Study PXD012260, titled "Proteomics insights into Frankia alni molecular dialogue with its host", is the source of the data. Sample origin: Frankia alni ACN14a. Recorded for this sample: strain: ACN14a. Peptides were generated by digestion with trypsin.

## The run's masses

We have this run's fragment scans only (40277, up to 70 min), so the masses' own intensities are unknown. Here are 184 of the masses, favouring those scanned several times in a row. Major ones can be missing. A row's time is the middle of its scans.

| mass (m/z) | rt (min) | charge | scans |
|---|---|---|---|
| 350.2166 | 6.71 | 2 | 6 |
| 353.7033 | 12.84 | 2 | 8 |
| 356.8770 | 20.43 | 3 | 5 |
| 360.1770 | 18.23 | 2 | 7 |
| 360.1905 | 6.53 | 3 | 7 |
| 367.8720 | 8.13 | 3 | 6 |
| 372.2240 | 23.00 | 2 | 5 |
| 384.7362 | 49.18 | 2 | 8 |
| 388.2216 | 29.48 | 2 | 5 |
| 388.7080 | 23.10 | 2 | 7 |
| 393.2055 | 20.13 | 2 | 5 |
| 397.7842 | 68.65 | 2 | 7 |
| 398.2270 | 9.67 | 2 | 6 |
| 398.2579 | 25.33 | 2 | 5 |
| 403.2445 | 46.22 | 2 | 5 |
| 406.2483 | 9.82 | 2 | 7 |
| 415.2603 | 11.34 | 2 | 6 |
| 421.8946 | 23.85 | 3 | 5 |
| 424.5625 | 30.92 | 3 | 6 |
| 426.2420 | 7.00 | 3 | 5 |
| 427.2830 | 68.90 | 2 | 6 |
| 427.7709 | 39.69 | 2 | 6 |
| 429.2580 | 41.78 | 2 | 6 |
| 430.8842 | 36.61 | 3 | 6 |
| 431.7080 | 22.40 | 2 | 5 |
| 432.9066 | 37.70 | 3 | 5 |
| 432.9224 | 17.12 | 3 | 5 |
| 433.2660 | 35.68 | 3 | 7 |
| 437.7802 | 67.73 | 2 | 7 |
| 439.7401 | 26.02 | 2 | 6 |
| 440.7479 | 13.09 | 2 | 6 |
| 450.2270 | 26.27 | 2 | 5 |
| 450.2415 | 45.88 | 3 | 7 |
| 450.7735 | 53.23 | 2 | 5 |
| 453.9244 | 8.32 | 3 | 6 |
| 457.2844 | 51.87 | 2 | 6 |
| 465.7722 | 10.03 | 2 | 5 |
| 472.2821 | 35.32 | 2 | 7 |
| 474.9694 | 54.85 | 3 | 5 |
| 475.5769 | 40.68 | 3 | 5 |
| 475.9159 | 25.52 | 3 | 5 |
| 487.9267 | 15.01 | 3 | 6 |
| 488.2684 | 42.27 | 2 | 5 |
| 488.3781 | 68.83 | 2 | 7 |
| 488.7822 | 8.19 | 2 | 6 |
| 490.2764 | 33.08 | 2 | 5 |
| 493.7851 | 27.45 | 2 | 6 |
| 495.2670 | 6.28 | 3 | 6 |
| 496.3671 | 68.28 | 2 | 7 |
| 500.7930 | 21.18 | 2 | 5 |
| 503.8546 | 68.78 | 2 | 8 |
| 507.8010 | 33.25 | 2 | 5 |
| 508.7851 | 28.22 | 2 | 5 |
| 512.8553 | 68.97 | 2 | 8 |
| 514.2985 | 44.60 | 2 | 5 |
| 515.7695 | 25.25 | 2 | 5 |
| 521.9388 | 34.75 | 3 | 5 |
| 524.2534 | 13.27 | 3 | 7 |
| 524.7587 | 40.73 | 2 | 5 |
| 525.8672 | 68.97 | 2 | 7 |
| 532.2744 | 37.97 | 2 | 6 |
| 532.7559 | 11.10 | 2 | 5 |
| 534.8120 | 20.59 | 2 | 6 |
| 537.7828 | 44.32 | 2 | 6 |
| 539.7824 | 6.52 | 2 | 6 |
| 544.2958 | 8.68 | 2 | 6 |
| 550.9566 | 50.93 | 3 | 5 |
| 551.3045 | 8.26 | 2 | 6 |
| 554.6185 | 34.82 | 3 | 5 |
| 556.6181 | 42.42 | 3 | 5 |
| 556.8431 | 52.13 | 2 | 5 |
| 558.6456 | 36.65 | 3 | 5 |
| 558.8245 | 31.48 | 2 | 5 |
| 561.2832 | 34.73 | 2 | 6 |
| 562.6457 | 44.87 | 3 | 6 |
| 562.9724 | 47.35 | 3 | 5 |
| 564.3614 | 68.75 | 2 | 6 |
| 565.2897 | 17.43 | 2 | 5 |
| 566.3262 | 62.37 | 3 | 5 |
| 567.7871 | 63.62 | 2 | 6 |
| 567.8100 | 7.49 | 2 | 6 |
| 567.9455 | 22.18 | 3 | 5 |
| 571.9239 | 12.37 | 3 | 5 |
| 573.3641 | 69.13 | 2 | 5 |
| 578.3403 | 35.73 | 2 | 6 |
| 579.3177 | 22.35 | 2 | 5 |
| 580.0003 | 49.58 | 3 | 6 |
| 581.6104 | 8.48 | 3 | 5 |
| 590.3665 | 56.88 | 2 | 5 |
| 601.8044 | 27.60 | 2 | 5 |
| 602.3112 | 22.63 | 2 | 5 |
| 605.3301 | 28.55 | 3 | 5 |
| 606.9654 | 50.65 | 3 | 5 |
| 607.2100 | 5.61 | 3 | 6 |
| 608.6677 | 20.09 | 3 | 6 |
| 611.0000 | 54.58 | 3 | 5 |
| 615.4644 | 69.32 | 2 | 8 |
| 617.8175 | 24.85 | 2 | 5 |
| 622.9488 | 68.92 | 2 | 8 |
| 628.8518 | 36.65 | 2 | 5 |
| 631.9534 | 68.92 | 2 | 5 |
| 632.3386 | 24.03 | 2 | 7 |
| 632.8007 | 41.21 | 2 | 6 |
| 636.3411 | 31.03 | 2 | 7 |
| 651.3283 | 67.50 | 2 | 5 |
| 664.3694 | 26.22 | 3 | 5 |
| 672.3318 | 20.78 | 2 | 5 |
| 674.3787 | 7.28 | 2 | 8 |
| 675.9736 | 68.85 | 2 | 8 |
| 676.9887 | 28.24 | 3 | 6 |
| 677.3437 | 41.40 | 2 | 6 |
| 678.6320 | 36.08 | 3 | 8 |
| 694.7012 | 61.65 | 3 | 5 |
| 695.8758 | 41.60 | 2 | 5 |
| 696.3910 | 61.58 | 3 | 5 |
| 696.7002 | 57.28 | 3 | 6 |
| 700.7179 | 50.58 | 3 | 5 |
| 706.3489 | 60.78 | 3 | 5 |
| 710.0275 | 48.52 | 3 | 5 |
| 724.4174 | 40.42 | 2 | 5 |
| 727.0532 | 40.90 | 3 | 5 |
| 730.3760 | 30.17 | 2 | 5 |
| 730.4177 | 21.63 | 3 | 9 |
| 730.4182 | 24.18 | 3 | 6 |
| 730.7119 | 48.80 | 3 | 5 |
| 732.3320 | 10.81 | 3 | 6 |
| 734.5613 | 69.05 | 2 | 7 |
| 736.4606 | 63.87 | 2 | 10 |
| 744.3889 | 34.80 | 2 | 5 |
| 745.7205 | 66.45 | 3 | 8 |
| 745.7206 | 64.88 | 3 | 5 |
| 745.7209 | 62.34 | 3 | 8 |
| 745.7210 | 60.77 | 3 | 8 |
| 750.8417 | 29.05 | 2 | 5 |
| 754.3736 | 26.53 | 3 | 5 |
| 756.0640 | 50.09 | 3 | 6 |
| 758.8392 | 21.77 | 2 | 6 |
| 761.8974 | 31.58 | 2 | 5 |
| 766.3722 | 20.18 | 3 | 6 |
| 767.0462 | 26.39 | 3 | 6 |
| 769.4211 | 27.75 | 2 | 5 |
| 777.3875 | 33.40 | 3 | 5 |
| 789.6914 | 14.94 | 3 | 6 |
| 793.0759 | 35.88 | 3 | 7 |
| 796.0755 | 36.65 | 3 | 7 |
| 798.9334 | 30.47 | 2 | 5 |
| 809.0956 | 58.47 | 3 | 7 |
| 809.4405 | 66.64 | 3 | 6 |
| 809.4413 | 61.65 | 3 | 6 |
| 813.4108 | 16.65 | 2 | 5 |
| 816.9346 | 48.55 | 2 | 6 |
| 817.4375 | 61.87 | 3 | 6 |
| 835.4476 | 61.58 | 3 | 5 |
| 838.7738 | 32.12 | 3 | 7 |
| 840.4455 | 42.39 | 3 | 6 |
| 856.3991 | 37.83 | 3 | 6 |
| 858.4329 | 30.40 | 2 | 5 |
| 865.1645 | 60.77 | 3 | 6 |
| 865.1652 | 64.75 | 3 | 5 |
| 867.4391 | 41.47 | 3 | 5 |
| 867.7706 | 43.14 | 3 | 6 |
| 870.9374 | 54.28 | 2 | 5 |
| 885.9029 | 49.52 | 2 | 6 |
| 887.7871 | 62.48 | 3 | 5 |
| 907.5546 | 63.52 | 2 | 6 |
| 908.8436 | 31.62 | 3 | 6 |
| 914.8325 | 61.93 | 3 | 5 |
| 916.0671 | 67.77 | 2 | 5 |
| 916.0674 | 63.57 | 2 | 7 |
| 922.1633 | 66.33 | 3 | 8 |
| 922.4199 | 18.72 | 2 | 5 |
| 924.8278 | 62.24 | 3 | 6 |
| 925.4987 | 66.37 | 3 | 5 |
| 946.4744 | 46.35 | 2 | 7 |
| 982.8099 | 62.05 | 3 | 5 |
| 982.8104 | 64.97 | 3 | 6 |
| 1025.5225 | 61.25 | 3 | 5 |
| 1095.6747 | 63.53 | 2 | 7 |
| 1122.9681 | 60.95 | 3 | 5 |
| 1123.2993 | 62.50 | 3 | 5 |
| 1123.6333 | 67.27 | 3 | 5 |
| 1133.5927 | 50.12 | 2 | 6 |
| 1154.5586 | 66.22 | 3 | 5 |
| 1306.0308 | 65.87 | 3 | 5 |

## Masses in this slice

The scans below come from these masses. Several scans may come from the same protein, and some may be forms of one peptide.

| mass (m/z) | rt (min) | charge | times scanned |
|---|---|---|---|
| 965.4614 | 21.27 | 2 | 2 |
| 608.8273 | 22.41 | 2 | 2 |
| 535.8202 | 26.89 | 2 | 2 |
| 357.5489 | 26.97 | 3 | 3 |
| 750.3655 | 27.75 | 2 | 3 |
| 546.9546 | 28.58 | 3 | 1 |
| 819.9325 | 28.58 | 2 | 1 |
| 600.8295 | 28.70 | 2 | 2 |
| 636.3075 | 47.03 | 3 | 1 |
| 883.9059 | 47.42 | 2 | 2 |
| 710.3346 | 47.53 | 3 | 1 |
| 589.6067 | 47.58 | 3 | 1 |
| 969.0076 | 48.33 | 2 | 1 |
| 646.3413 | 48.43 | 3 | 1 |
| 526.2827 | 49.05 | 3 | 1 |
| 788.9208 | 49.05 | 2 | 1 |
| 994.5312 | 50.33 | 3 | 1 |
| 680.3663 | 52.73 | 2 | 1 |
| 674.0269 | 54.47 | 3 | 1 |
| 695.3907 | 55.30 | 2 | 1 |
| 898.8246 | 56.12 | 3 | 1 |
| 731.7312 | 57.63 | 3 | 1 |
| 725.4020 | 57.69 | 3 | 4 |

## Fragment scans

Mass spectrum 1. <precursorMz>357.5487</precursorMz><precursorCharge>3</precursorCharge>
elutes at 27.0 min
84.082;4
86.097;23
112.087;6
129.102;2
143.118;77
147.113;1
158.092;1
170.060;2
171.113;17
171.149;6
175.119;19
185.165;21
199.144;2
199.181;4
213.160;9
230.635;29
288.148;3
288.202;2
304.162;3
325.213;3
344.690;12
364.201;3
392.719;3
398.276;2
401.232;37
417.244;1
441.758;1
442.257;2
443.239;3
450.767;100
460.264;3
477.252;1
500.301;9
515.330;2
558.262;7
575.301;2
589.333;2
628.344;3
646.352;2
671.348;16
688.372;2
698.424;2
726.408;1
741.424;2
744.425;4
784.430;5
Interpreted peaks: y7++ 450.767, a2+ 143.118, y6++ 401.232, y3++ 230.635, Imm-L/I 86.097, internal VL-CO 185.165, y1+ 175.119, b2+ 171.113, y5-NH3+ 671.348, y5++ 344.690, y8++ 500.301, internal VL 213.160, y4-NH3+ 558.262, internal VV-CO 171.149, Imm-R-NH3 112.087, y6-NH3+ 784.430, y4++ 288.148, y3+ 460.264, y2+ 304.162, y6-NH3++ 392.719, y3-NH3+ 443.239, y5+ 688.372, internal VV 199.144, y7-H2O++ 441.758, y1-NH3+ 158.092
Rank 1: AVVLLDRER (confidence 99%)
Protein: CRP-like cAMP-activated global transcriptional regulator (FRAAL6556, Q0RBK5)

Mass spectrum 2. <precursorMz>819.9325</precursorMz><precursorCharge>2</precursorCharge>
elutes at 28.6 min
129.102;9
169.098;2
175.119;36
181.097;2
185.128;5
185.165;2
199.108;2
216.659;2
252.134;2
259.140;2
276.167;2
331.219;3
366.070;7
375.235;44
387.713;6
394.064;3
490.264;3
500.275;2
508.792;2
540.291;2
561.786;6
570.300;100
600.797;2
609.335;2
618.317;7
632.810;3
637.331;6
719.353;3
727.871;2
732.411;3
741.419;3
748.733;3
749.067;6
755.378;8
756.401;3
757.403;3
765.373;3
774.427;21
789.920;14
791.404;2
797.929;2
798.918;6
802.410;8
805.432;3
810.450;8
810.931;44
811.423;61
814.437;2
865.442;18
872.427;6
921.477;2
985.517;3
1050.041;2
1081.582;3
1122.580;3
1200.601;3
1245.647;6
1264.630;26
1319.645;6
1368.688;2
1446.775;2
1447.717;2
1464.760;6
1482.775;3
Interpreted peaks: y9++ 570.300, prec-NH3++ 811.423, prec-H2O++ 810.931, y3+ 375.235, y1+ 175.119, b11+ 1264.630, y6+ 774.427, b8+ 865.442, y5+ 618.317, y7-NH3+ 872.427, b6+ 637.331, y9-NH3++ 561.786, b2+ 185.128, y12-NH3++ 719.353, y6-NH3+ 757.403, y4+ 490.264, b7-H2O+ 732.411, y2+ 276.167, b13-NH3+ 1447.717, b5+ 500.275, y2-NH3+ 259.140, y12++ 727.871, a6+ 609.335
Rank 1: LALSDHLDRQDVTR (confidence 99%)
Protein: CRP-like cAMP-activated global transcriptional regulator (FRAAL6556, Q0RBK5)

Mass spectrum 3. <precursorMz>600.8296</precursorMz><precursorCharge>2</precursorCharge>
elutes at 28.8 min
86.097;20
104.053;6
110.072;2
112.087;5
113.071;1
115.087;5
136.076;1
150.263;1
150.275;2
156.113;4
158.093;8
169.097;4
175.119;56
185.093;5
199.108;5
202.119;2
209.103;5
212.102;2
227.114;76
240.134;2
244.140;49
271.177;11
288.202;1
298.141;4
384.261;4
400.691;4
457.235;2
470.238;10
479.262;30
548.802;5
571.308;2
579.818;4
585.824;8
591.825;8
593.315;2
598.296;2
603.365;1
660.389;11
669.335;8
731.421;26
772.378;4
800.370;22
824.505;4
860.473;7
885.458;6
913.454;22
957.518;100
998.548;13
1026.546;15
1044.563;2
Interpreted peaks: y9+ 957.518, b2-NH3+ 227.114, y1+ 175.119, b2+ 244.140, y9++ 479.262, y7+ 731.421, b9+ 913.454, b8+ 800.370, Imm-L/I 86.097, b10+ 1026.546, a10+ 998.548, y6+ 660.389, y2-NH3+ 271.177, b4+ 470.238, b7+ 669.335, y1-NH3+ 158.093, prec-H2O++ 591.825, y8+ 860.473, Imm-M 104.053, a9+ 885.458, y10-NH3++ 548.802, Imm-R-NH3 112.087, internal PEA 298.141, y3-NH3+ 384.261, a8+ 772.378, b8++ 400.691, b9++ 457.235, b6+ 598.296, y5+ 603.365, y2+ 288.202
Rank 1: SRPEAGAMLLR (confidence 99%)
Protein: CRP-like cAMP-activated global transcriptional regulator (FRAAL6556, Q0RBK5)

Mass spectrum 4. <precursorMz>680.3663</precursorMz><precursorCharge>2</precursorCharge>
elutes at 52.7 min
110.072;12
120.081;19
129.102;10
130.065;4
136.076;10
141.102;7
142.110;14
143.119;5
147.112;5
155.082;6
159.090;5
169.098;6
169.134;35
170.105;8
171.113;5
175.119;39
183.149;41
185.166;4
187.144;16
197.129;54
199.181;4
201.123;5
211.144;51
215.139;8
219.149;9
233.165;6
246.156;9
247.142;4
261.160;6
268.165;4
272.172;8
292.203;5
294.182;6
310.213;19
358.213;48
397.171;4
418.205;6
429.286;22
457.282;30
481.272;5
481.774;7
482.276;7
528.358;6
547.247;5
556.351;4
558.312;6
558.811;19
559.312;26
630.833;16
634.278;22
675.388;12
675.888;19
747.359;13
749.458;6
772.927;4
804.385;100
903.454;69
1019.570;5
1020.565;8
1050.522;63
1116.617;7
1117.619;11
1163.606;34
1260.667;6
Interpreted peaks: y7+ 804.385, y8+ 903.454, y9+ 1050.522, b2+ 197.129, internal PL 211.144, internal PLF 358.213, internal PL-CO 183.149, y1+ 175.119, a2+ 169.134, y10+ 1163.606, b4+ 457.282, a4+ 429.286, y5+ 634.278, Imm-F 120.081, b3+ 310.213, y11++ 630.833, y6+ 747.359, internal FV-CO 219.149, internal LF 261.160, y11+ 1260.667, internal LF-CO 233.165, a5+ 528.358, y3+ 418.205, y4+ 547.247, internal GL-CO 143.119, internal GL 171.113, internal LS 201.123, b3-H2O+ 292.203, b5+ 556.351, internal FV 247.142
Rank 1: VPLFVGLSEQDR (confidence 99%)
Protein: CRP-like cAMP-activated global transcriptional regulator (FRAAL6556, Q0RBK5)

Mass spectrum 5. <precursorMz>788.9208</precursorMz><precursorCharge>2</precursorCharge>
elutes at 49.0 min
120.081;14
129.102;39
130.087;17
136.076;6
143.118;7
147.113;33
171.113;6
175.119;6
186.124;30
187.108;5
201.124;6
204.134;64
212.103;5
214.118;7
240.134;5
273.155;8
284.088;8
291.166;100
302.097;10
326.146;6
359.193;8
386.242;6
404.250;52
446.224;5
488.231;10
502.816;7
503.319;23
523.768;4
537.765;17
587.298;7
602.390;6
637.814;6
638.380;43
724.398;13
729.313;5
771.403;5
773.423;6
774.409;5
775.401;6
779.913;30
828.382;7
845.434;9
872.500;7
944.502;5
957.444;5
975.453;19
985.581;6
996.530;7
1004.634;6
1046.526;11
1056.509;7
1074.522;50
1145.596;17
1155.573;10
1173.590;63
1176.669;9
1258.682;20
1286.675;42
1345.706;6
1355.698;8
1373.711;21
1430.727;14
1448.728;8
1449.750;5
Interpreted peaks: y3+ 291.166, y2+ 204.134, b11+ 1173.590, y4+ 404.250, b10+ 1074.522, y12++ 638.380, b12+ 1286.675, y1-H2O+ 129.102, y1+ 147.113, y2-H2O+ 186.124, prec-H2O++ 779.913, y5+ 503.319, b13+ 1373.711, a12+ 1258.682, b9+ 975.453, a11+ 1145.596, y1-NH3+ 130.087, b10++ 537.765, b14+ 1430.727, Imm-F 120.081, y14++ 724.398, a10+ 1046.526, b9++ 488.231, b11-H2O+ 1155.573, b3+ 302.097, y11+ 1176.669, b13-H2O+ 1355.698, y3-H2O+ 273.155, b3-H2O+ 284.088, b11++ 587.298, y9++ 502.816, b8+ 828.382, b10-H2O+ 1056.509, a13+ 1345.706, y4-H2O+ 386.242, y6+ 602.390, internal LS 201.124, y9+ 1004.634, y2-NH3+ 187.108, b7+ 729.313, b9-H2O+ 957.444
Rank 1: EGDVGDRVFVVLSGK (confidence 99%)
Protein: CRP-like cAMP-activated global transcriptional regulator (FRAAL6556, Q0RBK5)

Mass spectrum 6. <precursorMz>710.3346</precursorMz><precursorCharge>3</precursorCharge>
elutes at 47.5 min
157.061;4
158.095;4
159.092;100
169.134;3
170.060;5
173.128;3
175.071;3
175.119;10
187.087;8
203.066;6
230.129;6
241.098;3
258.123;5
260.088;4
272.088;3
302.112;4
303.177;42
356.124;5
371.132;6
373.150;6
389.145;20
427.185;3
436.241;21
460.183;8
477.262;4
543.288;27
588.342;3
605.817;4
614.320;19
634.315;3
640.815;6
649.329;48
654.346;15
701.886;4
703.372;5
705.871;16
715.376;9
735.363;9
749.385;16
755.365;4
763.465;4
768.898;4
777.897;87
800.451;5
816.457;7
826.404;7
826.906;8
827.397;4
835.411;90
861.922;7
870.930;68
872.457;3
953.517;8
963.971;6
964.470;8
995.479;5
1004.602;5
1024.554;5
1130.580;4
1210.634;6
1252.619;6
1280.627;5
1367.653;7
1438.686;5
Interpreted peaks: Imm-W 159.092, y16++ 835.411, y15++ 777.897, y17++ 870.930, y12++ 649.329, y3+ 303.177, y10++ 543.288, y8++ 436.241, b3+ 389.145, y13++ 705.871, y14++ 749.385, y1+ 175.119, y7+ 715.376, y16-NH3++ 826.906, b4+ 460.183, y18++ 13C 964.470, y17-H2O++ 861.922, y16-H2O++ 826.404, b2+ 203.066, internal WA-CO 230.129, b3-H2O+ 371.132, y18++ 963.971, y12-NH3++ 640.815, internal DWA 373.150, internal WA 258.123, y12-NH3+ 1280.627, y15-H2O++ 768.898, internal DGS 260.088, y1-NH3+ 158.095, internal DW 302.112, a2+ 175.071, internal PDVD 427.185
Rank 1: SDWADGSLPDVDRPLSDAGR (confidence 99%)
Protein: Phosphohistidine phosphatase (FRAAL2285, Q0RNF4)
Looks chimeric with: LPWAHLDIAGTAR/2 at m/z 710.89, with y7+ 703.372, y8+ 816.457, y9+ 953.517, y10+ 1024.554, y11+ 1210.634

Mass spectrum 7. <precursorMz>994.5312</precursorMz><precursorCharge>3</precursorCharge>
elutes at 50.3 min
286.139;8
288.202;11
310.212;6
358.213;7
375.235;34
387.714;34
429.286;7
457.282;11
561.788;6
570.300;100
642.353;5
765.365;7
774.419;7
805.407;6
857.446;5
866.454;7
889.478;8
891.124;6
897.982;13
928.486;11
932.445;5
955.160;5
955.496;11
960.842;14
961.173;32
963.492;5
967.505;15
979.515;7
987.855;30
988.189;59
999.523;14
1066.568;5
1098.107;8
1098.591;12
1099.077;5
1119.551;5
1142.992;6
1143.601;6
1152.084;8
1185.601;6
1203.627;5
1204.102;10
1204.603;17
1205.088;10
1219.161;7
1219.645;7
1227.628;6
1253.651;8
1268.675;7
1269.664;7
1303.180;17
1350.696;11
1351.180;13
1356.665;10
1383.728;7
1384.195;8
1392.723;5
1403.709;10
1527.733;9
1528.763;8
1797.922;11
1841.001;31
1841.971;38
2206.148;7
Interpreted peaks: y9++ 570.300, prec-NH3+++ 988.189, y6++ 387.714, y3+ 375.235, y25+++ 13C 961.173, prec-H2O+++ 987.855, y21-NH3++ 13C 1204.603, b23++ 1303.180, y25+++ 960.842, y15++ 897.982, y16++ 955.496, y24+++ 928.486, b4+ 457.282, y21-NH3++ 1204.102, internal PLF 358.213, b20+ 2206.148, y6+ 774.419, a4+ 429.286, b3+ 310.212, y9-NH3++ 561.788
Rank 1: VPLFVGLSEQDRLALSDHLDRQDVTR at M+2 (confidence 90%)
Protein: CRP-like cAMP-activated global transcriptional regulator (FRAAL6556, Q0RBK5)

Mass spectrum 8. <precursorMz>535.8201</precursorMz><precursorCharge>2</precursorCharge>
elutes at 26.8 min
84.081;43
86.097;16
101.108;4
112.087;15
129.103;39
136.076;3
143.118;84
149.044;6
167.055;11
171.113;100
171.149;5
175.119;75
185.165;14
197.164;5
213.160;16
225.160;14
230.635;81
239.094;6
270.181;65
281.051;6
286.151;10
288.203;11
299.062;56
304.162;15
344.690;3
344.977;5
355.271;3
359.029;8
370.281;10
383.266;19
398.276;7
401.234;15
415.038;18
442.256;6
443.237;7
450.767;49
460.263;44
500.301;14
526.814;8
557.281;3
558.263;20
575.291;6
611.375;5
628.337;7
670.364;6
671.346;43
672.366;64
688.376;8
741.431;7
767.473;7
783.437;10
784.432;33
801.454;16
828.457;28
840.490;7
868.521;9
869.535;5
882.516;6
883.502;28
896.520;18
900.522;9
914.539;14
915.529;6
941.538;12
Same neutral mass as scan 1, at another charge and at about the same time. Shared peaks include that scan's y1+, y2+, y3+, y5+, y5++, y6++, y7++ and y8++.
Interpreted peaks: b2+ 171.113, a2+ 143.118, y1+ 175.119, b3+ 270.181, y7++ 450.767, y3+ 460.263, y5-NH3+ 671.346, y6-NH3+ 784.432, y7-NH3+ 883.502, y4-NH3+ 558.263, b4+ 383.266, b8+ 896.520, internal VL 213.160, y6+ 801.454, Imm-L/I 86.097, Imm-R-NH3 112.087, y6++ 401.234, y2+ 304.162, y8++ 500.301, internal VL-CO 185.165, y2-H2O+ 286.151, y7+ 900.522, a8+ 868.521, y5+ 688.376, prec-H2O++ 526.814, y3-NH3+ 443.237, b7+ 767.473, y5-H2O+ 670.364, y3-H2O+ 442.256, y7-H2O+ 882.516, y4+ 575.291, b6+ 611.375, a4+ 355.271, y5++ 344.690, y4-H2O+ 557.281
Rank 1: AVVLLDRER (confidence 99%)
Protein: CRP-like cAMP-activated global transcriptional regulator (FRAAL6556, Q0RBK5)
Looks chimeric with: KLGVPSAEIR/2 at m/z 535.32, with y2+ 288.203, b4+ 398.276, y6+ 672.366, y8+ 828.457, y9+ 941.538

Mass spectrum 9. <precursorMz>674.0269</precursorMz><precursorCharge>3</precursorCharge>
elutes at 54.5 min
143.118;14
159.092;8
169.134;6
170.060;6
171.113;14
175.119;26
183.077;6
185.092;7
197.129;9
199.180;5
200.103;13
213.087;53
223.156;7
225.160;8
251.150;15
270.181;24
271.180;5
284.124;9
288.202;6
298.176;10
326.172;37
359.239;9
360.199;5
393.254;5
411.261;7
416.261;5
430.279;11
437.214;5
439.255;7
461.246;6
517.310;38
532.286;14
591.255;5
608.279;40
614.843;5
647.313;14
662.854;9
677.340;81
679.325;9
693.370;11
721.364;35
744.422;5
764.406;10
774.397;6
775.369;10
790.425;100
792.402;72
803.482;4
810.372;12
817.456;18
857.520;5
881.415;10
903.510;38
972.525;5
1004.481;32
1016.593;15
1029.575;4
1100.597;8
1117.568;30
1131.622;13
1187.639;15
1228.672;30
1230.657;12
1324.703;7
Interpreted peaks: y7+ 790.425, y6+ 677.340, b8+ 792.402, internal PD 213.087, b6+ 608.279, y8+ 903.510, y5+ 517.310, internal PDL 326.172, b7+ 721.364, b10+ 1004.481, y11+ 1228.672, b11+ 1117.568, y1+ 175.119, b2+ 251.150, y9+ 1016.593, internal GL 171.113, internal GL-CO 143.118, y10+ 1131.622, b12+ 1230.657, a7+ 693.370, y4+ 430.279, b8-NH3+ 775.369, a8+ 764.406, y3+ 359.239, internal APD 284.124, a2+ 223.156, internal PDLI 439.255, internal PD-CO 185.092, y2+ 288.202, b8-H2O+ 774.397, y11++ 614.843, b4+ 437.214, y2-NH3+ 271.180, b6-NH3+ 591.255
Rank 1: HLADNGLAPDLILC[Carbamidomethyl]SAALR (confidence 99%)
Protein: Phosphohistidine phosphatase (FRAAL2285, Q0RNF4)

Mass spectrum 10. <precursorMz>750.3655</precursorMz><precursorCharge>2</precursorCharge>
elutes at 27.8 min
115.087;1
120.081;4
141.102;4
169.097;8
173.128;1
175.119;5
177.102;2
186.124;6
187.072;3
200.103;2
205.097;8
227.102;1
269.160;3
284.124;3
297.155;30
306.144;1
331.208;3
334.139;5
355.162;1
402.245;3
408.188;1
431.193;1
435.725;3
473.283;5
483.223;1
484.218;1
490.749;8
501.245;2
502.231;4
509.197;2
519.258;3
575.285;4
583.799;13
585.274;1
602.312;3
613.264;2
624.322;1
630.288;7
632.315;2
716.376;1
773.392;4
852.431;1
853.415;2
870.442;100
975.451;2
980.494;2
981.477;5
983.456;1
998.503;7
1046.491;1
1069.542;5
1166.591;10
Interpreted peaks: y9+ 870.442, internal PAQ 297.155, y12++ 583.799, y12+ 1166.591, b2+ 205.097, internal PA 169.097, y10-H2O++ 490.749, y10+ 998.503, b6+ 630.288, b3+ 334.139, y11+ 1069.542, y10-NH3+ 981.477, y5+ 473.283, y1+ 175.119, y12-NH3++ 575.285, b5+ 502.231, internal PA-CO 141.102, y8+ 773.392, Imm-F 120.081, y3+ 331.208, y9++ 435.725, internal GE 187.072, y4+ 402.245, internal GEP 284.124, internal AQ 200.103, y9-NH3+ 853.415, b6-NH3+ 613.264, a2+ 177.102, y10-H2O+ 980.494, internal EP 227.102, b4+ 431.193, b5-H2O+ 484.218, a3+ 306.144, y9-H2O+ 852.431, internal GEPA 355.162, y7+ 716.376
Rank 1: FGEPAQPGNEAAGVR (confidence 99%)
Protein: CRP-like cAMP-activated global transcriptional regulator (FRAAL6556, Q0RBK5)

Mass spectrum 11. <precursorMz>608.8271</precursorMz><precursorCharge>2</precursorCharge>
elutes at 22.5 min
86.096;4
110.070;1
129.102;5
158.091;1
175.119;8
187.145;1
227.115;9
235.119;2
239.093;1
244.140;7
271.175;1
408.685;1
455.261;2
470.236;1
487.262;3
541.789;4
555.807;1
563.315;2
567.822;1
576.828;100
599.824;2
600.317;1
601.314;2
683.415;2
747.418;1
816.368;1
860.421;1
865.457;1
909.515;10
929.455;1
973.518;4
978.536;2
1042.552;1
Compared with scan 3, this peptide measures about 15.99 Da heavier. Shared peaks include scan 3's b2+, b4+ and y1+. Moved by the same mass, divided by the ion's charge: that scan's b8+ to 816.368, b8++ to 408.685, b9+ to 929.455, y7+ to 747.418, y9+ to 973.518.
Interpreted peaks: prec-CH4SO++ 576.828, y9-CH4SO+ 909.515, b2-NH3+ 227.115, y1+ 175.119, b2+ 244.140, y9+ 973.518, Imm-L/I 86.096, y9++ 487.262, y9-CH4SO++ 455.261, b10-CH4SO+ 978.536, prec-H2O++ 599.824, y7+ 747.418, b8+ 816.368, b4+ 470.236, b9-CH4SO+ 865.457, prec-NH3++ 600.317, b8++ 408.685, y2-NH3+ 271.175, y1-NH3+ 158.091, b9+ 929.455
Rank 1: SRPEAGAM[Oxidation]LLR (confidence 99%)
Protein: CRP-like cAMP-activated global transcriptional regulator (FRAAL6556, Q0RBK5)

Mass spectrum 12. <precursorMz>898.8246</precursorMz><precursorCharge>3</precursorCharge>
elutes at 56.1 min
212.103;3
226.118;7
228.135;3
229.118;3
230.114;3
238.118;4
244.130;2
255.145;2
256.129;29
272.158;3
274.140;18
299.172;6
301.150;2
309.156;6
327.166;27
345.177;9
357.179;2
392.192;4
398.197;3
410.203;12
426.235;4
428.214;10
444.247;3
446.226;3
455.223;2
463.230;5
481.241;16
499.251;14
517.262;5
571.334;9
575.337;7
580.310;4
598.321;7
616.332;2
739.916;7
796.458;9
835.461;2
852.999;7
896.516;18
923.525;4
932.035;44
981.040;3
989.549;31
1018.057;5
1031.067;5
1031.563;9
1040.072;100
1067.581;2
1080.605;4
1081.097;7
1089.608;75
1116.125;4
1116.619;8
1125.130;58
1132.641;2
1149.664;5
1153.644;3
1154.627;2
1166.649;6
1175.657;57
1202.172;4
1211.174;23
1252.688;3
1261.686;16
Interpreted peaks: y18++ 1040.072, y19++ 1089.608, y20++ 1125.130, y21++ 1175.657, y16++ 932.035, y17++ 989.549, b3-H2O+ 256.129, b4-H2O+ 327.166, y22++ 1211.174, b3+ 274.140, y15++ 896.516, y23++ 1261.686, internal LEHT 481.241, b6-H2O+ 499.251, b5-H2O+ 428.214, y18-NH3++ 1031.563, b4+ 345.177, y13++ 796.458, y4+ 571.334, y20-NH3++ 1116.619, y12++ 739.916, internal ATA-H2O 226.118, y9++ 575.337, y19-NH3++ 1081.097, y14++ 852.999, b7-H2O+ 598.321, y21-H2O++ 1166.649, y9+ 1149.664, y18-H2O++ 1031.067, b6+ 517.262, y19-H2O++ 1080.605, y20-H2O++ 1116.125, y16-NH3++ 923.525, y22-H2O++ 1202.172, b5+ 446.226, y17-NH3++ 981.040, y23-H2O++ 1252.688, internal ATA 244.130, y9-NH3+ 1132.641, b7+ 616.332
Rank 1: TATATAVTDASLLSLEHTALRPWLR (confidence 99%)
Protein: CRP-like cAMP-activated global transcriptional regulator (FRAAL6556, Q0RBK5)

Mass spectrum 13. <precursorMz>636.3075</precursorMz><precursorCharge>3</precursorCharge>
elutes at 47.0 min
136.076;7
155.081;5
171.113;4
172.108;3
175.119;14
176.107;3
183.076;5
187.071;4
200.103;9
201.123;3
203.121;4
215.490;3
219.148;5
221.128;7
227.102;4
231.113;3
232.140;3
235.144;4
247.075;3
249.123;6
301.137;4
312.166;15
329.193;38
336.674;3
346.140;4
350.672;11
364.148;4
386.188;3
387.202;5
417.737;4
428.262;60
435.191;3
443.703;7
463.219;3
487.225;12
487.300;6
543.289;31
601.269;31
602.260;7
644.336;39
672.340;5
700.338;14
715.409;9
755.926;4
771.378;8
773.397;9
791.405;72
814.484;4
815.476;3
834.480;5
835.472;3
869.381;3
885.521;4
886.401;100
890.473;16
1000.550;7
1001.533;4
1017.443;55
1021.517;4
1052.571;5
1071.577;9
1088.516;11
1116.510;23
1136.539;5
Interpreted peaks: b8+ 886.401, y7+ 791.405, y4+ 428.262, b9+ 1017.443, y6+ 644.336, y3+ 329.193, b5+ 601.269, y5+ 543.289, b10+ 1116.510, y8+ 890.473, y3-NH3+ 312.166, b6+ 700.338, y1+ 175.119, b4+ 487.225, b6++ 350.672, a10+ 1088.516, y7-H2O+ 773.397, b7+ 771.378, internal FT-CO 221.128, b8++ 443.703, internal FT 249.123, a6+ 672.340, y7-H2O++ 387.202, internal PG 155.081, y10+ 1136.539, internal FTD 364.148, b5++ 301.137, internal AD 187.071, internal VA 171.113, y9+ 1021.517, internal FTD-H2O 346.140, b8-NH3+ 869.381, internal FT-H2O 231.113, b7++ 386.188, y2+ 232.140, b8-NH3++ 435.191, internal VFTD 463.219, internal DM 247.075
Rank 1: RTNDNVADMVFTDVPGR (confidence 99%)
Protein: CRP-like cAMP-activated global transcriptional regulator (FRAAL6556, Q0RBK5)

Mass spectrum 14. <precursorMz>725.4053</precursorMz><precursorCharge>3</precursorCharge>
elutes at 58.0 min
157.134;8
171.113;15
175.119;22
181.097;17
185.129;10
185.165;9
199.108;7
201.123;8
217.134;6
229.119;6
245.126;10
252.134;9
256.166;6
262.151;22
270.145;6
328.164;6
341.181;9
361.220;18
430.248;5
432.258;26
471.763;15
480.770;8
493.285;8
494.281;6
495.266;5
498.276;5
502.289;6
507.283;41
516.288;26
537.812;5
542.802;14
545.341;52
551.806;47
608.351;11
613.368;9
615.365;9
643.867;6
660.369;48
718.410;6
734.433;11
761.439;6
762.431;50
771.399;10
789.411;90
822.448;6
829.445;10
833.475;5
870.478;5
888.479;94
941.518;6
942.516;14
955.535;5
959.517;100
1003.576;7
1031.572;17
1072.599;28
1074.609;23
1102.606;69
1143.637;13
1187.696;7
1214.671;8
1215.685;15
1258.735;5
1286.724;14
Interpreted peaks: y9+ 959.517, y8+ 888.479, y7+ 789.411, b10+ 1102.606, y5+ 545.341, b6+ 762.431, y6+ 660.369, b10++ 551.806, b9-H2O++ 507.283, y10+ 1072.599, y4+ 432.258, b9++ 516.288, a10+ 1074.609, y1+ 175.119, y2+ 262.151, y3+ 361.220, internal PT-H2O 181.097, b9+ 1031.572, b8-H2O++ 471.763, b11+ 1215.685, internal AV 171.113, b8-H2O+ 942.516, b12+ 1286.724, b10-H2O++ 542.802, y11+ 1143.637, a6+ 734.433, b11++ 608.351, y2-NH3+ 245.126, internal AL 185.129, y7-H2O+ 771.399, internal PTA-H2O 252.134, b5+ 615.365, internal PTAA 341.181, b8++ 480.770, internal VE-CO 201.123, internal AL-CO 157.134, y12+ 1214.671, internal PT 199.108, a11+ 1187.696, a9+ 1003.576, b12++ 643.867, internal VE 229.119, internal AAL 256.166, internal PTA 270.145, a12+ 1258.735, b7++ 430.248
Rank 1: FRIPTFPTAALAVEDLAVSR (confidence 99%)
Protein: Phosphohistidine phosphatase (FRAAL2285, Q0RNF4)

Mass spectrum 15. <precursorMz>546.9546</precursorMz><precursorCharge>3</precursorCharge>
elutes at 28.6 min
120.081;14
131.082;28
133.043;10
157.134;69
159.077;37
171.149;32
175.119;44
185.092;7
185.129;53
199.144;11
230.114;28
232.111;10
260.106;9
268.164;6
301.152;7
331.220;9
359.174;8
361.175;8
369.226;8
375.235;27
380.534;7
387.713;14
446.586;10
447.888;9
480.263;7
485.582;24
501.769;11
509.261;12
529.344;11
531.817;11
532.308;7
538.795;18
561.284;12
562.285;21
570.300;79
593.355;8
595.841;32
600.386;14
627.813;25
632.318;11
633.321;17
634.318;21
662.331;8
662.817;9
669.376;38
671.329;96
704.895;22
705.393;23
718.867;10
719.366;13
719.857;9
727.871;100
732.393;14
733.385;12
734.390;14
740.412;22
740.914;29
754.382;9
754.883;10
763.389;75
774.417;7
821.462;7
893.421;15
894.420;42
The same neutral mass as scan 2, at another charge and at about the same time. Recurring here: scan 2's b2+, y1+, y3+, y6+, y9++ and y12++.
Interpreted peaks: y12++ 727.871, y11++ 671.329, y9++ 570.300, y13++ 763.389, a2+ 157.134, b2+ 185.129, y1+ 175.119, y3+ 375.235, y10++ 627.813, y12+++ 485.582, y6++ 387.713, y12-H2O++ 13C 719.366, y13+++ 509.261, y8++ 501.769, y13-NH3++ 754.883, y12-H2O++ 718.867, y11-NH3++ 662.817, y11+++ 447.888, y13-H2O++ 754.382, y5-NH3++ 301.152, y6+ 774.417
Rank 1: LALSDHLDRQDVTR (confidence 99%)
Protein: CRP-like cAMP-activated global transcriptional regulator (FRAAL6556, Q0RBK5)

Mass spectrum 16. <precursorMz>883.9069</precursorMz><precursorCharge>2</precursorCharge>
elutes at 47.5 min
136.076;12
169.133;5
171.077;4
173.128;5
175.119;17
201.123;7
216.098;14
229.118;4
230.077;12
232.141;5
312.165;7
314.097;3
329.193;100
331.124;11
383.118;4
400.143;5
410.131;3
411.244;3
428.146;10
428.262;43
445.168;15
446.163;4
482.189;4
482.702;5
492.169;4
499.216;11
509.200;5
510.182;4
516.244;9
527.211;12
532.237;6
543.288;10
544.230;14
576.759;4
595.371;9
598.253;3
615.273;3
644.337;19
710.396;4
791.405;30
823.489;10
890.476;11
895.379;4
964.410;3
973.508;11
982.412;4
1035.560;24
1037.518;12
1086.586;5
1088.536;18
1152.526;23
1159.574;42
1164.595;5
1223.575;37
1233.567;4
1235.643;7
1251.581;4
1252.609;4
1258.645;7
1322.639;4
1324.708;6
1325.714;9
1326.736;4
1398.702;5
Against scan 13, the neutral mass is about 140.10 Da lighter. Shared peaks include that scan's y1+, y2+, y3+, y4+, y5+, y6+, y7+ and y8+.
Interpreted peaks: y3+ 329.193, y4+ 428.262, y11-CH4SO+ 1159.574, y11+ 1223.575, y7+ 791.405, y10+ 1152.526, y6+ 644.337, y10-CH4SO+ 1088.536, y1+ 175.119, b4+ 445.168, b2+ 216.098, y9+ 1037.518, internal ND 230.077, b5-NH3+ 527.211, y9-CH4SO+ 973.508, y8+ 890.476, b3+ 331.124, y5+ 543.288, b4-NH3+ 428.146, y3-NH3+ 312.165, y12-CH4SO+ 1258.645, y2+ 232.141, y12+ 1322.639, b3-NH3+ 314.097, b6+ 615.273
Rank 1: TNDNVADM[Oxidation]VFTDVPGR (confidence 99%)
Protein: CRP-like cAMP-activated global transcriptional regulator (FRAAL6556, Q0RBK5)

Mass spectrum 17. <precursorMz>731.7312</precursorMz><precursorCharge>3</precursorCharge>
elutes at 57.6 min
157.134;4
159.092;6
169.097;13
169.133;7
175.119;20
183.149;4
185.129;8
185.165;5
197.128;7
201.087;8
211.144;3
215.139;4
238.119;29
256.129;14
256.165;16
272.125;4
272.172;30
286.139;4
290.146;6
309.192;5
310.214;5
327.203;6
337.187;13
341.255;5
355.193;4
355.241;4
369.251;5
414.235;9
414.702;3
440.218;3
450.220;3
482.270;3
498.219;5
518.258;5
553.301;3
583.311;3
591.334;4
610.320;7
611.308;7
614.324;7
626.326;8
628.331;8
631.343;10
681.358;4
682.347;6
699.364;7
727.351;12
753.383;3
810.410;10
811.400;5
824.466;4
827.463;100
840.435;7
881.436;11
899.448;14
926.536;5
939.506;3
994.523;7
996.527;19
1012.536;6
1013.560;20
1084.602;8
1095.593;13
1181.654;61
Interpreted peaks: y7+ 827.463, y11+ 1181.654, internal PAS-H2O 238.119, y1+ 175.119, y9+ 1013.560, y9-NH3+ 996.527, internal PAS 256.129, b9+ 899.448, internal PA 169.097, b9-H2O+ 881.436, y5+ 631.343, b8-H2O+ 810.410, y7++ 414.235, internal IA 185.129, y10+ 1084.602, internal AE 201.087, b6+ 628.331, internal VP-CO 169.133, internal VP 197.128, b10-H2O+ 994.523, b6-NH3+ 611.308, b6-H2O+ 610.320, b7+ 699.364, y2+ 290.146, b7-NH3+ 682.347, b10+ 1012.536, y8+ 926.536, b5-NH3+ 498.219, y4+ 518.258, internal PVL 310.214, b7-H2O+ 681.358, internal IA-CO 157.134, internal VEG 286.139, internal LP-CO 183.149, y11++ 591.334, internal AEA 272.125, internal LP 211.144, b4-H2O+ 440.218
Rank 1: QTVEGIAEALPASVPVLVEDR (confidence 99%)
Protein: Phosphohistidine phosphatase (FRAAL2285, Q0RNF4)

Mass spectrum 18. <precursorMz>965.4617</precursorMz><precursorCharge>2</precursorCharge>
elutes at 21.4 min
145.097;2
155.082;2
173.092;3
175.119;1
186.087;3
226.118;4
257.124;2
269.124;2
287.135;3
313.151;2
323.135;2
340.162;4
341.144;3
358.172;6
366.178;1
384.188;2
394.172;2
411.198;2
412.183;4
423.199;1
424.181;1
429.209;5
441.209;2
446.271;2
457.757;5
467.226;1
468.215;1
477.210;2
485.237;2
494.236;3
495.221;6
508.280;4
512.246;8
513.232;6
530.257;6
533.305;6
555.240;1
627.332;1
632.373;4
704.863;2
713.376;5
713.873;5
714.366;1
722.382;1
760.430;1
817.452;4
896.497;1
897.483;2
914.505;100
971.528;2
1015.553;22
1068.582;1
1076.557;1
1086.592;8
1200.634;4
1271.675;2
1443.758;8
Interpreted peaks: no ion series assigned
Rank 1: unassigned

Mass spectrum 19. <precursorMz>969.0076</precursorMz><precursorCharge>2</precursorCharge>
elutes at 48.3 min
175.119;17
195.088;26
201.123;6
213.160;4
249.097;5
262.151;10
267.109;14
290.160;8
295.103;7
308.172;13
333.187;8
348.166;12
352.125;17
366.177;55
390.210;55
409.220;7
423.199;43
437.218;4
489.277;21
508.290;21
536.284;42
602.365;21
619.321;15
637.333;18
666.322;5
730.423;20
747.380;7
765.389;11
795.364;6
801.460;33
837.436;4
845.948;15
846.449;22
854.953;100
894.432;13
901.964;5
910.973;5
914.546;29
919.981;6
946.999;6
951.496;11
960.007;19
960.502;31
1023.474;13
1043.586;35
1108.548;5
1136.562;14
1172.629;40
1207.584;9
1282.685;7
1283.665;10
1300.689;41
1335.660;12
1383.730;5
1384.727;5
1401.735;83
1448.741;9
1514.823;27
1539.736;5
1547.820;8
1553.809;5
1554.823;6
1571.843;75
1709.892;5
Interpreted peaks: y16++ 854.953, y13+ 1401.735, y15+ 1571.843, b3+ 366.177, y4+ 390.210, b4+ 423.199, b5+ 536.284, y12+ 1300.689, y11+ 1172.629, y10+ 1043.586, y8+ 801.460, prec-NH3++ 960.502, y9+ 914.546, y14+ 1514.823, internal HG 195.088, y16-NH3++ 846.449, y5+ 489.277, y6+ 602.365, a5+ 508.290, y7+ 730.423, prec-H2O++ 960.007, b6+ 637.333, y1+ 175.119, b6-H2O+ 619.321, y16-H2O++ 845.948, internal EH 267.109, b10+ 1136.562, b9+ 1023.474, b8+ 894.432, internal HGL 308.172, b3-H2O+ 348.166, b12+ 1335.660, b7+ 765.389, y12-NH3+ 1283.665, y2+ 262.151, b13+ 1448.741, b14+ 1547.820, y3+ 333.187, y12-H2O+ 1282.685, internal HGLT 409.220, b7-H2O+ 747.380, y15-NH3+ 1554.823, a2+ 201.123, y13-H2O+ 13C 1384.727, internal EH-H2O 249.097, y13-H2O+ 1383.730, internal LV 213.160, internal EHGL 437.218
Rank 1: VEHGLTQEELAQLVGASR (confidence 99%)
Protein: CRP-like cAMP-activated global transcriptional regulator (FRAAL6556, Q0RBK5)

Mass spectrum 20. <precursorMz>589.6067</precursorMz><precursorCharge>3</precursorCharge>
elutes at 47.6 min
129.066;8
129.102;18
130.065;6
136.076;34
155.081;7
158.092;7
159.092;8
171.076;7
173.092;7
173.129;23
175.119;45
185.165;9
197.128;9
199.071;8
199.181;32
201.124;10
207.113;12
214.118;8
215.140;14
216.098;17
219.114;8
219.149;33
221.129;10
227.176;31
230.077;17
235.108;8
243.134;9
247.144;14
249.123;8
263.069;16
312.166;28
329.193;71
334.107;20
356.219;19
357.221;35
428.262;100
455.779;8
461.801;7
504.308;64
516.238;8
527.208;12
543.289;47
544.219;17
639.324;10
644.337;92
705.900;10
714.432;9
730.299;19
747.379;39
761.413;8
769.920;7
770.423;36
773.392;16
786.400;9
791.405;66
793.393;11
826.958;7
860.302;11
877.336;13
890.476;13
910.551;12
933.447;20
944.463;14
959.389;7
The same neutral mass as scan 16, in a different charge state and at about the same time. The peaks in common include scan 16's b2+, y1+, y3+, y4+, y5+, y6+, y7+ and y8+.
Interpreted peaks: y4+ 428.262, y6+ 644.337, y3+ 329.193, y7+ 791.405, y5+ 543.289, y1+ 175.119, internal VF-CO 219.149, y3-NH3+ 312.166, internal ADM[Oxidation] 334.107, b7+ 730.299, b2+ 216.098, internal ND 230.077, internal DM[Oxidation] 263.069, y7-H2O+ 773.392, internal VF 247.144, b8+ 877.336, y8+ 890.476, b5-NH3+ 527.208, b8-NH3+ 860.302, internal FT-CO 221.129, internal VP 197.128, b2-NH3+ 199.071, internal FT 249.123, internal NV 214.118, internal PG 155.081, y1-NH3+ 158.092
Rank 1: TNDNVADM[Oxidation]VFTDVPGR (confidence 99%)
Protein: CRP-like cAMP-activated global transcriptional regulator (FRAAL6556, Q0RBK5)

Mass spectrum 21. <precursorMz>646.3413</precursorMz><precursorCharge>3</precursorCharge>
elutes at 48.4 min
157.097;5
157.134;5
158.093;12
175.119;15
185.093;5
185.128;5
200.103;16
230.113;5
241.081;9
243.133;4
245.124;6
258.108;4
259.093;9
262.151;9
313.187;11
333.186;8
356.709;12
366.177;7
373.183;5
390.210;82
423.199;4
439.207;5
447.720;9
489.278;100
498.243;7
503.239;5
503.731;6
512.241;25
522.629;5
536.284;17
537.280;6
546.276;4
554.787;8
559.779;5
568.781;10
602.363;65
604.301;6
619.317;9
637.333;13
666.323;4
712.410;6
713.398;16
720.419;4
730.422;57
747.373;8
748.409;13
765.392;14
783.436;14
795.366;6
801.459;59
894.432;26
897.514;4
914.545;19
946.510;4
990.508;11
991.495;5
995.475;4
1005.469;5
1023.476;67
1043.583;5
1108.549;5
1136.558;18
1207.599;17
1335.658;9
The same neutral mass as scan 19, in a different charge state and at about the same time. The peaks in common include scan 19's y3+, y4+, y5+, y6+, y7+, y8+, y9+ and y10+.
Interpreted peaks: y5+ 489.278, y4+ 390.210, b9+ 1023.476, y6+ 602.363, y8+ 801.459, y7+ 730.422, b8+ 894.432, b9++ 512.241, y9+ 914.545, b10+ 1136.558, b11+ 1207.599, b5+ 536.284, y7-NH3+ 713.398, internal AQ 200.103, y1+ 175.119, b7+ 765.392, b6+ 637.333, y1-NH3+ 158.093, y7-H2O++ 356.709, internal LAQ 313.187, b10++ 568.781, internal EE 259.093, b8++ 447.720, b6-H2O+ 619.317, y2+ 262.151, b12+ 1335.658, internal EE-H2O 241.081, y3+ 333.186, b7-H2O+ 747.373, b3+ 366.177, b9-NH3++ 503.731, y7-H2O+ 712.410, b11++ 604.301, y2-NH3+ 245.124, y4-NH3+ 373.183, internal VG 157.097, b9-H2O++ 503.239, b9-H2O+ 1005.469, y10+ 1043.583, b10-H2O++ 559.779, internal TQ 230.113, internal LA-CO 157.134, internal LA 185.128, b8-NH3++ 439.207, a9+ 995.475, y9-NH3+ 897.514, b4+ 423.199, internal QE 258.108, internal EL 243.133
Rank 1: VEHGLTQEELAQLVGASR (confidence 99%)
Protein: CRP-like cAMP-activated global transcriptional regulator (FRAAL6556, Q0RBK5)

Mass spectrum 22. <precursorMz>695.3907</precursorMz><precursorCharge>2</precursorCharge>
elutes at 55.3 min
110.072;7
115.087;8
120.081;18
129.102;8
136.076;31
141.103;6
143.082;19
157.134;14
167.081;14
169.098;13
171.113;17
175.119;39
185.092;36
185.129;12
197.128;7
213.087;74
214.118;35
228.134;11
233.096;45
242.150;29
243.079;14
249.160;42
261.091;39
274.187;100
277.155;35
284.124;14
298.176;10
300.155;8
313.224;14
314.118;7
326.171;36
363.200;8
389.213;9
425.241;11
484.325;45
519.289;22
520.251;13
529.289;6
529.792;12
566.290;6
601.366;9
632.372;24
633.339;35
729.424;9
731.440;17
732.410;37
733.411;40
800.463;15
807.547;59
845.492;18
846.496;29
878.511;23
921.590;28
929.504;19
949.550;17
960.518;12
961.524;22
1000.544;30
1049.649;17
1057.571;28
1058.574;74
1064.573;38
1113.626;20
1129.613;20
Interpreted peaks: a2+ 249.160, y1+ 175.119, b2+ 277.155, Imm-Y 136.076, y9+ 1000.544, y10+ 1113.626, y8+ 929.504, y7+ 800.463, y6+ 729.424, y5+ 601.366
Rank 1: LYLAEAQALLER (confidence 99%)
Protein: Phosphohistidine phosphatase (FRAAL2285, Q0RNF4)
Looks chimeric with: EMAPDIVLMDVR/2 at m/z 694.85, with b2+ 261.091, y2+ 274.187, y3+ 389.213, y4+ 520.251, y5+ 633.339, y6+ 732.410, y7+ 845.492, y8+ 960.518, y9+ 1057.571

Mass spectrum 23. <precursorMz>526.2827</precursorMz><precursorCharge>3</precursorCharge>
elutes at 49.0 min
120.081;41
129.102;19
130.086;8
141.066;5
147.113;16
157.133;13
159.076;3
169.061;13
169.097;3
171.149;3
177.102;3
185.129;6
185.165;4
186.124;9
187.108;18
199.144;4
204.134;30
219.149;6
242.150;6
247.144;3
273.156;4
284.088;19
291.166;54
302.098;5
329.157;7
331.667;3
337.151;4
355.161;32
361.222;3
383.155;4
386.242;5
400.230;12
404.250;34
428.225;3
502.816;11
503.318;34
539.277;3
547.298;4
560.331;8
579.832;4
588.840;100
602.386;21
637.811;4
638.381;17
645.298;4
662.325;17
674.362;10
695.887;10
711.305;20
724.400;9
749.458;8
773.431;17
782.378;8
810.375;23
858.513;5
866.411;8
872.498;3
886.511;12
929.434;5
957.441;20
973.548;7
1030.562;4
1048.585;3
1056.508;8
Same neutral mass as scan 5, in a different charge state and at about the same time. Shared peaks include scan 5's y2+, y3+, y4+, y5+, y6+, y9++, y12++ and y14++.
Interpreted peaks: y11++ 588.840, y3+ 291.166, Imm-F 120.081, y4+ 404.250, y5+ 503.318, y2+ 204.134, b8-H2O+ 810.375, y6+ 602.386, b9-H2O+ 957.441, b7-H2O+ 711.305, y1-H2O+ 129.102, b3-H2O+ 284.088, y2-NH3+ 187.108, y12++ 638.381, y1+ 147.113, b2-H2O+ 169.061, y9++ 502.816, y13++ 695.887, y14++ 724.400, y2-H2O+ 186.124, y7+ 749.458, y1-NH3+ 130.086, y10++ 560.331, b10-H2O+ 1056.508, internal GDR 329.157, internal VF-CO 219.149, b3+ 302.098, y4-H2O+ 386.242, b4-H2O+ 383.155, y3-H2O+ 273.156, internal VV 199.144, y11-H2O++ 579.832, internal VV-CO 171.149, internal VGDR 428.225, a2+ 159.076, internal VF 247.144
Rank 1: EGDVGDRVFVVLSGK (confidence 99%)
Protein: CRP-like cAMP-activated global transcriptional regulator (FRAAL6556, Q0RBK5)

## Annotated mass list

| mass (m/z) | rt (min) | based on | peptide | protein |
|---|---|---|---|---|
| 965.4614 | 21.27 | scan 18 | no label | - |
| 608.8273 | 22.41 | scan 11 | SRPEAGAM[Oxidation]LLR | CRP-like cAMP-activated global transcriptional regulator (Q0RBK5) |
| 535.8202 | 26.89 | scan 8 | AVVLLDRER | CRP-like cAMP-activated global transcriptional regulator (Q0RBK5) |
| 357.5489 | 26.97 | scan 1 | AVVLLDRER | CRP-like cAMP-activated global transcriptional regulator (Q0RBK5) |
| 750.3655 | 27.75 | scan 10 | FGEPAQPGNEAAGVR | CRP-like cAMP-activated global transcriptional regulator (Q0RBK5) |
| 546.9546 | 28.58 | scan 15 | LALSDHLDRQDVTR | CRP-like cAMP-activated global transcriptional regulator (Q0RBK5) |
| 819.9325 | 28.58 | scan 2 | LALSDHLDRQDVTR | CRP-like cAMP-activated global transcriptional regulator (Q0RBK5) |
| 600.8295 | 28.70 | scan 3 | SRPEAGAMLLR | CRP-like cAMP-activated global transcriptional regulator (Q0RBK5) |
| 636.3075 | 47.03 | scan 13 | RTNDNVADMVFTDVPGR | CRP-like cAMP-activated global transcriptional regulator (Q0RBK5) |
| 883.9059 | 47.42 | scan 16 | TNDNVADM[Oxidation]VFTDVPGR | CRP-like cAMP-activated global transcriptional regulator (Q0RBK5) |
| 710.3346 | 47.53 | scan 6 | SDWADGSLPDVDRPLSDAGR | Phosphohistidine phosphatase (Q0RNF4) |
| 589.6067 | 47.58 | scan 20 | TNDNVADM[Oxidation]VFTDVPGR | CRP-like cAMP-activated global transcriptional regulator (Q0RBK5) |
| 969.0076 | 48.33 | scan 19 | VEHGLTQEELAQLVGASR | CRP-like cAMP-activated global transcriptional regulator (Q0RBK5) |
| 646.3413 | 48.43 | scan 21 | VEHGLTQEELAQLVGASR | CRP-like cAMP-activated global transcriptional regulator (Q0RBK5) |
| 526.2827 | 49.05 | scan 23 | EGDVGDRVFVVLSGK | CRP-like cAMP-activated global transcriptional regulator (Q0RBK5) |
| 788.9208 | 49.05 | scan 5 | EGDVGDRVFVVLSGK | CRP-like cAMP-activated global transcriptional regulator (Q0RBK5) |
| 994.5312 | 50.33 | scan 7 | VPLFVGLSEQDRLALSDHLDRQDVTR at M+2 | CRP-like cAMP-activated global transcriptional regulator (Q0RBK5) |
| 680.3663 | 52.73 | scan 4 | VPLFVGLSEQDR | CRP-like cAMP-activated global transcriptional regulator (Q0RBK5) |
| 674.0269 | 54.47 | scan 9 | HLADNGLAPDLILC[Carbamidomethyl]SAALR | Phosphohistidine phosphatase (Q0RNF4) |
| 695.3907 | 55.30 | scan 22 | LYLAEAQALLER | Phosphohistidine phosphatase (Q0RNF4) |
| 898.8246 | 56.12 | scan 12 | TATATAVTDASLLSLEHTALRPWLR | CRP-like cAMP-activated global transcriptional regulator (Q0RBK5) |
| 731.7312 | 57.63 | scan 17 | QTVEGIAEALPASVPVLVEDR | Phosphohistidine phosphatase (Q0RNF4) |
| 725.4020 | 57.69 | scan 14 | FRIPTFPTAALAVEDLAVSR | Phosphohistidine phosphatase (Q0RNF4) |

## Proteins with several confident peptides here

- Scans 1, 2, 3, 4, 5, 7, 8, 10, 11, 12, 13, 15, 16, 19, 20, 21 and 23: 11 peptides of CRP-like cAMP-activated global transcriptional regulator (FRAAL6556, Q0RBK5). These scans cover residues 31-56, 63-77, 113-148, 156-172, 184-216 and 238-246 of its 252 residues.
- Scans 6, 9, 14, 17 and 22: 5 peptides of Phosphohistidine phosphatase (FRAAL2285, Q0RNF4). These scans cover residues 15-34, 43-61, 64-96 and 130-149 of its 180 residues.